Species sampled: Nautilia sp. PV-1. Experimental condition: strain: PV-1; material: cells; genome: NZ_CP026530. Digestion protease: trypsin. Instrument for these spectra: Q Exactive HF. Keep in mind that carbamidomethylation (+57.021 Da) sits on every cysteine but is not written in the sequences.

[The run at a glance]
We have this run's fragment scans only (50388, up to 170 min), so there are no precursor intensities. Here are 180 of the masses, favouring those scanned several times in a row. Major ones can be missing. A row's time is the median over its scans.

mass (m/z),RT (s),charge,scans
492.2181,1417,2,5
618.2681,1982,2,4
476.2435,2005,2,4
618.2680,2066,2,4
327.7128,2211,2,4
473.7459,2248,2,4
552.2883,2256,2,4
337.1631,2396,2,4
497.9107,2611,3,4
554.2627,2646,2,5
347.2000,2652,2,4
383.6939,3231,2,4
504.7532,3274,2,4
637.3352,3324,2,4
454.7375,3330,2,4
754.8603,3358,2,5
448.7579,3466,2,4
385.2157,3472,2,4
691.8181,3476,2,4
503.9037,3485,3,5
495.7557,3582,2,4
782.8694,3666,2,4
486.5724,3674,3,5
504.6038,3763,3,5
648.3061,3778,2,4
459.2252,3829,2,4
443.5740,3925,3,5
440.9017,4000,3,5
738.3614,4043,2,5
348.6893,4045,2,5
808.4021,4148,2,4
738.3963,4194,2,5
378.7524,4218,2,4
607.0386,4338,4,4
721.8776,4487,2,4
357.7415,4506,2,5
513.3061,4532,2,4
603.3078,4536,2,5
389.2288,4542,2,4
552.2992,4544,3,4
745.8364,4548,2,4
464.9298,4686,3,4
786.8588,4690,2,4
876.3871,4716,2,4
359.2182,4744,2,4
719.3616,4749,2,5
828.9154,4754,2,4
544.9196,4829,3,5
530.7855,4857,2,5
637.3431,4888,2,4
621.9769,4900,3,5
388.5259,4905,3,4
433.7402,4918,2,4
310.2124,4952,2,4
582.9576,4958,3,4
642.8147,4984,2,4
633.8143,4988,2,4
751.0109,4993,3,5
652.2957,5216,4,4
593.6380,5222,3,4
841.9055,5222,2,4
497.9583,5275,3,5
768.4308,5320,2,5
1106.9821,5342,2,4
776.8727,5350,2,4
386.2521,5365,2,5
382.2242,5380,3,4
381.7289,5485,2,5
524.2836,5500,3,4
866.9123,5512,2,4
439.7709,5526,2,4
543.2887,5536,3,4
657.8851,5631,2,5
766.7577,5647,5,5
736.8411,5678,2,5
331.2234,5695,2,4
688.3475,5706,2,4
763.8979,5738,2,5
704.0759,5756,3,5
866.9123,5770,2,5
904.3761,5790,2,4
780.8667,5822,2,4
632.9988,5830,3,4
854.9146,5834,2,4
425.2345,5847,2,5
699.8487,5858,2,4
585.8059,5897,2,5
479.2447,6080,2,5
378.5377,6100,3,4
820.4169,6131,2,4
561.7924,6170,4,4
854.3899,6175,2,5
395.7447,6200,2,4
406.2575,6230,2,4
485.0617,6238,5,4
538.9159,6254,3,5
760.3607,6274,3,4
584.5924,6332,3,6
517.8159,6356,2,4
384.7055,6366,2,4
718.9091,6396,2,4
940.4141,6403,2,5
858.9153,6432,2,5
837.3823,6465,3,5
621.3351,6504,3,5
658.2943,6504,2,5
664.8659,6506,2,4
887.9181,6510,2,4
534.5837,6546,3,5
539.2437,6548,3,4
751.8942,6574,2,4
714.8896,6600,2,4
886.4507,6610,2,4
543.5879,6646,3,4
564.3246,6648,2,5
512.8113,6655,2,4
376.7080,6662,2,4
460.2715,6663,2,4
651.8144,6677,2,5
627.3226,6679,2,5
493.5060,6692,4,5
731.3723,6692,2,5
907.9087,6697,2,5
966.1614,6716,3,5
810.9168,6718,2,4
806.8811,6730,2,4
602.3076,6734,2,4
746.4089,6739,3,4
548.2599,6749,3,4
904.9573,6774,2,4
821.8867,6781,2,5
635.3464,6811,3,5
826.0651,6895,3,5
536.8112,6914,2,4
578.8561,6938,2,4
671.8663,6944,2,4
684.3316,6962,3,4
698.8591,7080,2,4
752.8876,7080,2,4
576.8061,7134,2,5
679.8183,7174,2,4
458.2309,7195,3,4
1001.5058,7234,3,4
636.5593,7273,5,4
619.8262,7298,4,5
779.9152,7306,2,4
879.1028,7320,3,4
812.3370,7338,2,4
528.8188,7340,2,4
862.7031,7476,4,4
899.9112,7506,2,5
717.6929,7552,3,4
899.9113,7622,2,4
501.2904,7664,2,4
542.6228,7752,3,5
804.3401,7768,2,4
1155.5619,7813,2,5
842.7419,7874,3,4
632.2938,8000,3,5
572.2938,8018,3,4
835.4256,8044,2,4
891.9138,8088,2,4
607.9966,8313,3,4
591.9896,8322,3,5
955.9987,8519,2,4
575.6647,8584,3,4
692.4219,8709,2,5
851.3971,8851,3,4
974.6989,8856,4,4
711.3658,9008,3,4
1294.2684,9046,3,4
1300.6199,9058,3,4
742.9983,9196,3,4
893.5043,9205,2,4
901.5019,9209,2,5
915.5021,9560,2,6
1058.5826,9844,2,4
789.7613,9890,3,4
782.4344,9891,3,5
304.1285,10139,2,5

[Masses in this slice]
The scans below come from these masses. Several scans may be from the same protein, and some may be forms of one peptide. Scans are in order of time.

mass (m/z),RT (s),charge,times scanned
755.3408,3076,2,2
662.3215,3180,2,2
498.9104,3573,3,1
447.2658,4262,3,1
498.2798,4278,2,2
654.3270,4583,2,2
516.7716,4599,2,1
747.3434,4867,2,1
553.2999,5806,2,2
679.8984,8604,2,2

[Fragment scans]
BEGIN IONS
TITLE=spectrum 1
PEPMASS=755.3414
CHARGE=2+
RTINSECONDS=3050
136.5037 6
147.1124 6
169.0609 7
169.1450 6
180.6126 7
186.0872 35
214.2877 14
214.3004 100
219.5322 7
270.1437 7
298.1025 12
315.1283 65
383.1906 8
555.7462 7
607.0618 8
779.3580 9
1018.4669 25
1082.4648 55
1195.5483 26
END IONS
Call: ANELSESM[Oxidation]NEIEK
Match probability: 0.90
Peak annotations: 147.1124 is y1, 779.3580 is y6, 1082.4648 is y9, 1195.5483 is y10, 186.0872 is b2, 315.1283 is b3, 1018.4669 is y9-CH4SO, 169.0609 is b2-NH3, 298.1025 is b3-NH3

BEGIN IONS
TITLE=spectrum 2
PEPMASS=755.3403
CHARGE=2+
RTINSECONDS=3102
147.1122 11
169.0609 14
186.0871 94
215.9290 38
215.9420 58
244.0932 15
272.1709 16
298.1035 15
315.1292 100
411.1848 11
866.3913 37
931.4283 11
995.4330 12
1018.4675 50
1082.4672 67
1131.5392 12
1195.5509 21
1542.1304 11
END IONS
The same precursor as scan 1. Shared peaks include that scan's b2, b3, y1, y9 and y10.
Call: ANELSESM[Oxidation]NEIEK
Match probability: 0.99
Peak annotations: 147.1122 is y1, 866.3913 is y7, 995.4330 is y8, 1082.4672 is y9, 1195.5509 is y10, 186.0871 is b2, 315.1292 is b3, 1018.4675 is y9-CH4SO, 169.0609 is b2-NH3, 298.1035 is b3-NH3, 411.1848 is b4-NH3, 244.0932 is internal-NE

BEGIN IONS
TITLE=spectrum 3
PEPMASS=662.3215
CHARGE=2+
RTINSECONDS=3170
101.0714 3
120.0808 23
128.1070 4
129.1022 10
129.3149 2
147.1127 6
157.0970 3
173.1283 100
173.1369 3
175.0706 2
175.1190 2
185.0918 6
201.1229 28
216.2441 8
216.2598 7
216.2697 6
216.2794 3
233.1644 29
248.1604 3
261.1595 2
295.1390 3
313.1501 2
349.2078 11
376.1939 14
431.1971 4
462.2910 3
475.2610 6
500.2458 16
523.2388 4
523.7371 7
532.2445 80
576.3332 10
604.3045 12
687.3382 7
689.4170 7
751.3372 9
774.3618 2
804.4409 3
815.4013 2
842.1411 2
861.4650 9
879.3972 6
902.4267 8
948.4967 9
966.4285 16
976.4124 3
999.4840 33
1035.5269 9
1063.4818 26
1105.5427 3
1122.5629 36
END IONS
Call: FLPSQM[Oxidation]EVSNR
Match probability: 0.99
Peak annotations: 175.1190 is y1, 376.1939 is y3, 475.2610 is y4, 604.3045 is y5, 751.3372 is y6, 879.3972 is y7, 966.4285 is y8, 1063.4818 is y9, 532.2445 is y9++, 261.1595 is b2, 687.3382 is y6-CH4SO, 815.4013 is y7-CH4SO, 431.1971 is y7-H2O++, 902.4267 is y8-CH4SO, 999.4840 is y9-CH4SO, 500.2458 is y9-CH4SO++, 523.2388 is y9-H2O++, 233.1644 is a2, 295.1390 is internal-PSQ-H2O, 313.1501 is internal-PSQ, 101.0714 is Imm-Q, 120.0808 is Imm-F

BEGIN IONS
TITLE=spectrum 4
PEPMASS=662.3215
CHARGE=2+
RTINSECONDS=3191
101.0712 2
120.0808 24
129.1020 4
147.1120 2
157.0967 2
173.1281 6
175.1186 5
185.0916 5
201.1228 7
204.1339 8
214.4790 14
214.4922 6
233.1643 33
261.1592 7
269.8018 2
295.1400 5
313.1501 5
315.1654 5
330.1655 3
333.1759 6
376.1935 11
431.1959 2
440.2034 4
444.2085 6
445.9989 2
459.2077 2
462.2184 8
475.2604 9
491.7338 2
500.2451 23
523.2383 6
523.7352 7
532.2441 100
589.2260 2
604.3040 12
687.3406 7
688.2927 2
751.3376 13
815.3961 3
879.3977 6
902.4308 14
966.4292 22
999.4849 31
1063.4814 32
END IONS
Same precursor as scan 3 and at about the same time. Shared peaks include that scan's y3, y4, y5, y6, y7, y8, y9 and y9++.
Call: FLPSQM[Oxidation]EVSNR
Match probability: 0.99
Peak annotations: 175.1186 is y1, 376.1935 is y3, 475.2604 is y4, 604.3040 is y5, 751.3376 is y6, 879.3977 is y7, 440.2034 is y7++, 966.4292 is y8, 1063.4814 is y9, 532.2441 is y9++, 261.1592 is b2, 687.3406 is y6-CH4SO, 815.3961 is y7-CH4SO, 431.1959 is y7-H2O++, 902.4308 is y8-CH4SO, 999.4849 is y9-CH4SO, 500.2451 is y9-CH4SO++, 523.2383 is y9-H2O++, 523.7352 is y9-NH3++, 233.1643 is a2, 157.0967 is internal-PS-CO, 185.0916 is internal-PS, 295.1400 is internal-PSQ-H2O, 313.1501 is internal-PSQ, 589.2260 is internal-PSQM[Oxidation]E, 688.2927 is internal-PSQM[Oxidation]EV, 101.0712 is Imm-Q, 120.0808 is Imm-F

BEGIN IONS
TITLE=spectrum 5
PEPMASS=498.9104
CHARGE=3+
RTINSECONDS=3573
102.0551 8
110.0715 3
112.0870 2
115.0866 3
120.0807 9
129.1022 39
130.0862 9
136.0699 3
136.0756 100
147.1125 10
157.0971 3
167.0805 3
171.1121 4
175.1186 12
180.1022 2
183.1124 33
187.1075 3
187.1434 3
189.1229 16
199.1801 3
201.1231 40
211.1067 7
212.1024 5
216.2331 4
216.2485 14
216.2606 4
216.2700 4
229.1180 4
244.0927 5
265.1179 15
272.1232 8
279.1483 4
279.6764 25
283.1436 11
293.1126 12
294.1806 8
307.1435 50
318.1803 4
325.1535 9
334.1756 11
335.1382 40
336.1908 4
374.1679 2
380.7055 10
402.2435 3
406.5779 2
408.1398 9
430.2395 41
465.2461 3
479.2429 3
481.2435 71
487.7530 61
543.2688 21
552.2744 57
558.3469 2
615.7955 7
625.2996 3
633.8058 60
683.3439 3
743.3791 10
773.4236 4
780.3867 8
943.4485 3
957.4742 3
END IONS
Call: EVYEDVSDRLNR
Match probability: 0.99
Peak annotations: 175.1186 is y1, 402.2435 is y3, 558.3469 is y4, 279.6764 is y4++, 380.7055 is y6++, 430.2395 is y7++, 487.7530 is y8++, 552.2744 is y9++, 633.8058 is y10++, 683.3439 is y11++, 229.1180 is b2, 743.3791 is y6-NH3, 957.4742 is y8-NH3, 479.2429 is y8-NH3++, 543.2688 is y9-H2O++, 211.1067 is b2-H2O, 374.1679 is b3-H2O, 102.0551 is a1, 201.1231 is a2, 187.1075 is internal-VS, 265.1179 is internal-YE-CO, 293.1126 is internal-YE, 408.1398 is internal-YED, 112.0870 is Imm-R-NH3, 136.0756 is Imm-Y

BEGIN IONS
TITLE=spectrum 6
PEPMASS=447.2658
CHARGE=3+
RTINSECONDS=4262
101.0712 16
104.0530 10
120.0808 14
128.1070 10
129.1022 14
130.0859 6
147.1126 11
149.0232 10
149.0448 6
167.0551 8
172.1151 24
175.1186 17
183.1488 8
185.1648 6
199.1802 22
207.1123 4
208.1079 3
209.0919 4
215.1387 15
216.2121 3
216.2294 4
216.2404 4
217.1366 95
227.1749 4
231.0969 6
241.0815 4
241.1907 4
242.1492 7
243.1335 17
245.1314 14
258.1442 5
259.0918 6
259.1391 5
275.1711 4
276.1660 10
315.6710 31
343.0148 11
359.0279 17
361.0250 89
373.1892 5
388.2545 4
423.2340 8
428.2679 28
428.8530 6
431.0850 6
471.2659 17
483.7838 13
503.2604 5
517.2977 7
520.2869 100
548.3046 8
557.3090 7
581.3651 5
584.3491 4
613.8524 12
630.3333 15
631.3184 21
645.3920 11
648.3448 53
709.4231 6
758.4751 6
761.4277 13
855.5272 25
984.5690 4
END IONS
Call: ILEEPIKEIQK
Match probability: 0.99
Peak annotations: 147.1126 is y1, 275.1711 is y2, 388.2545 is y3, 517.2977 is y4, 645.3920 is y5, 758.4751 is y6, 855.5272 is y7, 428.2679 is y7++, 984.5690 is y8, 557.3090 is y9++, 613.8524 is y10++, 227.1749 is b2, 129.1022 is y1-H2O, 130.0859 is y1-NH3, 258.1442 is y2-NH3, 483.7838 is y8-H2O++, 548.3046 is y9-H2O++, 199.1802 is a2, 101.0712 is Imm-Q
Further peaks fit a co-eluting peptide: MIQPFTR, 2+, precursor 446.74. Ions: 175.1186 is y1, 245.1314 is b2, 276.1660 is y2, 373.1892 is b3, 423.2340 is y3, 520.2869 is y4, 648.3448 is y5, 761.4277 is y6

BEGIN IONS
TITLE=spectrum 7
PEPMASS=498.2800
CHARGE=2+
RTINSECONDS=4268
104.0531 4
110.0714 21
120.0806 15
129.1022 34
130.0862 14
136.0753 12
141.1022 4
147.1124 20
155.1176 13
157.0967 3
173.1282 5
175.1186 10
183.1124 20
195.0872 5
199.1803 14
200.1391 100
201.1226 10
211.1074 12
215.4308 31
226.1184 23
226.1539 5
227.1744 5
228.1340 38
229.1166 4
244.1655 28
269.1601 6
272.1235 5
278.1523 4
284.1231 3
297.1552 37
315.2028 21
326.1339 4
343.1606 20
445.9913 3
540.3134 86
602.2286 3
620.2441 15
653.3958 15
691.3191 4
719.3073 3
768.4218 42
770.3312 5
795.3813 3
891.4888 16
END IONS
Call: NLDIPQAPK
Match probability: 0.99
Peak annotations: 147.1124 is y1, 244.1655 is y2, 315.2028 is y3, 540.3134 is y5, 653.3958 is y6, 768.4218 is y7, 228.1340 is b2, 343.1606 is b3, 129.1022 is y1-H2O, 130.0862 is y1-NH3, 226.1539 is y2-H2O, 211.1074 is b2-NH3, 326.1339 is b3-NH3, 200.1391 is a2, 201.1226 is internal-LD-CO, 226.1184 is internal-PQ, 229.1166 is internal-LD, 297.1552 is internal-PQA

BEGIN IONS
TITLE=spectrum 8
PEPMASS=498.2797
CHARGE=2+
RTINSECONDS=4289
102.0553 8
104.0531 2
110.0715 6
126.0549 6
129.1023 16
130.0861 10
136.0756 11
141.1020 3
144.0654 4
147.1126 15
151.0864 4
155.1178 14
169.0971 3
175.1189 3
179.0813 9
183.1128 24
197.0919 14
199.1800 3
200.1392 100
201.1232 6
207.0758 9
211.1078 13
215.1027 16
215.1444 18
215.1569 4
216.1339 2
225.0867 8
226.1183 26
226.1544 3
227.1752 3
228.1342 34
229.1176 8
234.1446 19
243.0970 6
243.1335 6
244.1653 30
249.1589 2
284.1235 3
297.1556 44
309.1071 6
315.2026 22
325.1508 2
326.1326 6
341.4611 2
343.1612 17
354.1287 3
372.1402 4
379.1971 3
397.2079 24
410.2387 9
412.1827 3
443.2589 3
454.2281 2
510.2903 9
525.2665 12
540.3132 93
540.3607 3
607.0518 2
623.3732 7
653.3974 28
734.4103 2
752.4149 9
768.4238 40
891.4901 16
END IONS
Same precursor as scan 7 and at about the same time. Recurring here: scan 7's b2, b3, y1, y2, y3, y5, y6 and y7.
Call: NLDIPQAPK
Match probability: 0.99
Peak annotations: 147.1126 is y1, 244.1653 is y2, 315.2026 is y3, 443.2589 is y4, 540.3132 is y5, 653.3974 is y6, 768.4238 is y7, 228.1342 is b2, 343.1612 is b3, 129.1023 is y1-H2O, 130.0861 is y1-NH3, 226.1544 is y2-H2O, 211.1078 is b2-NH3, 325.1508 is b3-H2O, 326.1326 is b3-NH3, 200.1392 is a2, 141.1020 is internal-AP-CO, 169.0971 is internal-AP, 201.1232 is internal-LD-CO, 226.1183 is internal-PQ, 229.1176 is internal-LD, 297.1556 is internal-PQA, 410.2387 is internal-IPQA, 454.2281 is internal-DIPQ

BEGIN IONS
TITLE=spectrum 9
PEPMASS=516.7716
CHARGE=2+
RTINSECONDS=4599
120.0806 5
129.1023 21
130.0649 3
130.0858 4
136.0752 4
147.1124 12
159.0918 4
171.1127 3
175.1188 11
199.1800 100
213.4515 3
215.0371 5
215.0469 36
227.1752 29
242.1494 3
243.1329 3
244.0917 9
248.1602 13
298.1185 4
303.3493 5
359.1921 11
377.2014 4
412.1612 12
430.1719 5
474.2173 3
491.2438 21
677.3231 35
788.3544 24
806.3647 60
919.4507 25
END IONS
Call: LLEWNETK
Match probability: 0.99
Peak annotations: 147.1124 is y1, 248.1602 is y2, 377.2014 is y3, 491.2438 is y4, 677.3231 is y5, 806.3647 is y6, 919.4507 is y7, 227.1752 is b2, 129.1023 is y1-H2O, 130.0858 is y1-NH3, 359.1921 is y3-H2O, 474.2173 is y4-NH3, 788.3544 is y6-H2O, 199.1800 is a2, 243.1329 is internal-LE, 244.0917 is internal-NE, 412.1612 is internal-EWN-H2O, 430.1719 is internal-EWN, 159.0918 is Imm-W

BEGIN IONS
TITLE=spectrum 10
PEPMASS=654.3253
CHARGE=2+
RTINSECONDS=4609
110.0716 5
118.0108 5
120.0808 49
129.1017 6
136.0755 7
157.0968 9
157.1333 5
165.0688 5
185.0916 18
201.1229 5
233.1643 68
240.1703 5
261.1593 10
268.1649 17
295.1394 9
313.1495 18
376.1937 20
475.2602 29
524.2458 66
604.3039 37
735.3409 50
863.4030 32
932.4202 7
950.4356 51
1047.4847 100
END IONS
Compared with scan 3, this peptide measures about 15.99 Da lighter. The peaks in common include that scan's b2, y3, y4 and y5. Shifted by that mass, divided by the ion's charge: scan 3's y6 to 735.3409, y7 to 863.4030, y8 to 950.4356, y9 to 1047.4847, y9++ to 524.2458.
Call: FLPSQMEVSNR
Match probability: 0.99
Peak annotations: 376.1937 is y3, 475.2602 is y4, 604.3039 is y5, 735.3409 is y6, 863.4030 is y7, 950.4356 is y8, 1047.4847 is y9, 524.2458 is y9++, 261.1593 is b2, 932.4202 is y8-H2O, 233.1643 is a2, 157.0968 is internal-PS-CO, 185.0916 is internal-PS, 295.1394 is internal-PSQ-H2O, 313.1495 is internal-PSQ, 120.0808 is Imm-F

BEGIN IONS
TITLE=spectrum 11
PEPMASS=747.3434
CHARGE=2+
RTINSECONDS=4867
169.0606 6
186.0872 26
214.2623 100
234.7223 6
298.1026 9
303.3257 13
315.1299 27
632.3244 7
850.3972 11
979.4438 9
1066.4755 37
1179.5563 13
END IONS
Relative to scan 2, the neutral mass is about 15.99 Da lighter. Recurring here: that scan's b2 and b3. Moved by the same mass: that scan's y7 to 850.3972, y8 to 979.4438, y9 to 1066.4755, y10 to 1179.5563.
Call: ANELSESMNEIEK
Match probability: 0.99
Peak annotations: 632.3244 is y5, 850.3972 is y7, 979.4438 is y8, 1066.4755 is y9, 1179.5563 is y10, 186.0872 is b2, 315.1299 is b3, 169.0606 is b2-NH3, 298.1026 is b3-NH3

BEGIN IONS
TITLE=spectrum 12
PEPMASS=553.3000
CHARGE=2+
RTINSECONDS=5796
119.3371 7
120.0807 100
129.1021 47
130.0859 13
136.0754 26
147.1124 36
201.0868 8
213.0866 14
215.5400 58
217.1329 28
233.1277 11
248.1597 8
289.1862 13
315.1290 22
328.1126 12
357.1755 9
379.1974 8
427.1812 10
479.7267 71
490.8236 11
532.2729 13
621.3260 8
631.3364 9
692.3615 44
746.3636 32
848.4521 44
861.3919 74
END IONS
Call: SGIGVAEIMTK
Match probability: 0.99
Peak annotations: 147.1124 is y1, 248.1597 is y2, 379.1974 is y3, 621.3260 is y5, 692.3615 is y6, 848.4521 is y8, 129.1021 is y1-H2O, 130.0859 is y1-NH3, 357.1755 is internal-GVAE

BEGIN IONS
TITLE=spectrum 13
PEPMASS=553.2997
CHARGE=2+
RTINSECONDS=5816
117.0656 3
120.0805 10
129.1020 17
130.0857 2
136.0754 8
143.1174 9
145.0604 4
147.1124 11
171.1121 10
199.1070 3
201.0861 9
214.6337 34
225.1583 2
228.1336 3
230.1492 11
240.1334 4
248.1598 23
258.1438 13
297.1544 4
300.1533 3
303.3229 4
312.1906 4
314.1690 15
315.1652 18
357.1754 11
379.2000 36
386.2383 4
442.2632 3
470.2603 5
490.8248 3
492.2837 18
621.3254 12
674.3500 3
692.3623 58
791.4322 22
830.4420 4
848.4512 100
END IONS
The same precursor as scan 12 and at about the same time. The peaks in common include that scan's y1, y2, y3, y5, y6 and y8.
Call: SGIGVAEIMTK
Match probability: 0.99
Peak annotations: 147.1124 is y1, 248.1598 is y2, 379.2000 is y3, 492.2837 is y4, 621.3254 is y5, 692.3623 is y6, 791.4322 is y7, 848.4512 is y8, 145.0604 is b2, 258.1438 is b3, 315.1652 is b4, 129.1020 is y1-H2O, 130.0857 is y1-NH3, 674.3500 is y6-H2O, 830.4420 is y8-H2O, 240.1334 is b3-H2O, 297.1544 is b4-H2O, 117.0656 is a2, 230.1492 is a3, 143.1174 is internal-GI-CO, 171.1121 is internal-GI, 201.0861 is internal-AE, 228.1336 is internal-GIG, 300.1533 is internal-VAE, 314.1690 is internal-AEI, 357.1754 is internal-GVAE

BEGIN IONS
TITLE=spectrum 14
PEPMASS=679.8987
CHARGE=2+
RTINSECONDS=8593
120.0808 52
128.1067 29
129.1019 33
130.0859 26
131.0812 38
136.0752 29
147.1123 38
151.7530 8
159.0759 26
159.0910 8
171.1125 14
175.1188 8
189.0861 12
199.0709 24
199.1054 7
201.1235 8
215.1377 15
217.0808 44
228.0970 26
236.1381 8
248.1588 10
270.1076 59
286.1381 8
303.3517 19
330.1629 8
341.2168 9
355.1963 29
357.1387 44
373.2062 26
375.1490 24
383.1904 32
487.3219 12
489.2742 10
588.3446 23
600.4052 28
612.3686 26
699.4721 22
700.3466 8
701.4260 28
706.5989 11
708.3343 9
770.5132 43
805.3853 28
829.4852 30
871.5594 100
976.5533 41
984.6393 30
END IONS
Call: SASEITAVINLIK
Match probability: 0.99
Peak annotations: 147.1123 is y1, 487.3219 is y4, 600.4052 is y5, 699.4721 is y6, 770.5132 is y7, 871.5594 is y8, 984.6393 is y9, 159.0759 is b2, 375.1490 is b4, 129.1019 is y1-H2O, 130.0859 is y1-NH3, 228.0970 is b3-H2O, 357.1387 is b4-H2O, 131.0812 is a2, 330.1629 is internal-SEI, 341.2168 is internal-INL

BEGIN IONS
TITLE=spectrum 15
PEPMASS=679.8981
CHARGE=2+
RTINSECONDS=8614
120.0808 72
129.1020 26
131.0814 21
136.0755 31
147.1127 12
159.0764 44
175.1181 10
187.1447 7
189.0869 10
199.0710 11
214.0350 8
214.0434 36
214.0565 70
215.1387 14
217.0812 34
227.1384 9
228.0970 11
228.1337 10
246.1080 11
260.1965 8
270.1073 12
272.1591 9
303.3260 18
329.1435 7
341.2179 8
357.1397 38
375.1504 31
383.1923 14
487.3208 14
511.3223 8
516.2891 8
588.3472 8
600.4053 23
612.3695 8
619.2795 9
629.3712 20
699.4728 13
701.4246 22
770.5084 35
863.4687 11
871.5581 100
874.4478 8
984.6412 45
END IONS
The same precursor as scan 14 and at about the same time. Shared peaks include scan 14's b4, y1, y4, y5, y6, y7, y8 and y9.
Call: SASEITAVINLIK
Match probability: 0.99
Peak annotations: 147.1127 is y1, 260.1965 is y2, 487.3208 is y4, 600.4053 is y5, 699.4728 is y6, 770.5084 is y7, 871.5581 is y8, 984.6412 is y9, 159.0764 is b2, 246.1080 is b3, 375.1504 is b4, 129.1020 is y1-H2O, 228.0970 is b3-H2O, 357.1397 is b4-H2O, 131.0814 is a2, 187.1447 is internal-IT-CO, 189.0869 is internal-SE-CO, 199.0710 is internal-SE-H2O, 215.1387 is internal-IT, 217.0812 is internal-SE, 228.1337 is internal-IN, 272.1591 is internal-TAV, 341.2179 is internal-INL

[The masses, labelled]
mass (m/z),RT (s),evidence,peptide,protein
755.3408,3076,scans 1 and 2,ANELSESM[Oxidation]NEIEK,Methyl-accepting chemotaxis sensory transducer (B9L7P2)
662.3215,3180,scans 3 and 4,FLPSQM[Oxidation]EVSNR,Methyl-accepting chemotaxis sensory transducer (B9L7P2)
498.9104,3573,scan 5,EVYEDVSDRLNR,Methyl-accepting chemotaxis sensory transducer (B9L7P2)
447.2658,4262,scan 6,ILEEPIKEIQK,Methyl-accepting chemotaxis sensory transducer (B9L7P2)
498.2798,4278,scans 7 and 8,NLDIPQAPK,Methyl-accepting chemotaxis sensory transducer (B9L7P2)
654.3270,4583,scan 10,FLPSQMEVSNR,Methyl-accepting chemotaxis sensory transducer (B9L7P2)
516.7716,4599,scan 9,LLEWNETK,Methyl-accepting chemotaxis sensory transducer (B9L7P2)
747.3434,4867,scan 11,ANELSESMNEIEK,Methyl-accepting chemotaxis sensory transducer (B9L7P2)
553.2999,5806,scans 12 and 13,SGIGVAEIMTK,Methyl-accepting chemotaxis sensory transducer (B9L7P2)
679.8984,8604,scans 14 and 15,SASEITAVINLIK,Methyl-accepting chemotaxis sensory transducer (B9L7P2)

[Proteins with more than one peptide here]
- Scans 1, 2, 3, 4, 5, 6, 7, 8, 9, 10, 11, 12, 13, 14 and 15: 8 peptides of Methyl-accepting chemotaxis sensory transducer (NAMH_0226, B9L7P2, Nautilia profundicola). These scans cover residues 102-110, 135-145, 223-233, 251-294 and 344-356 of its 406 residues.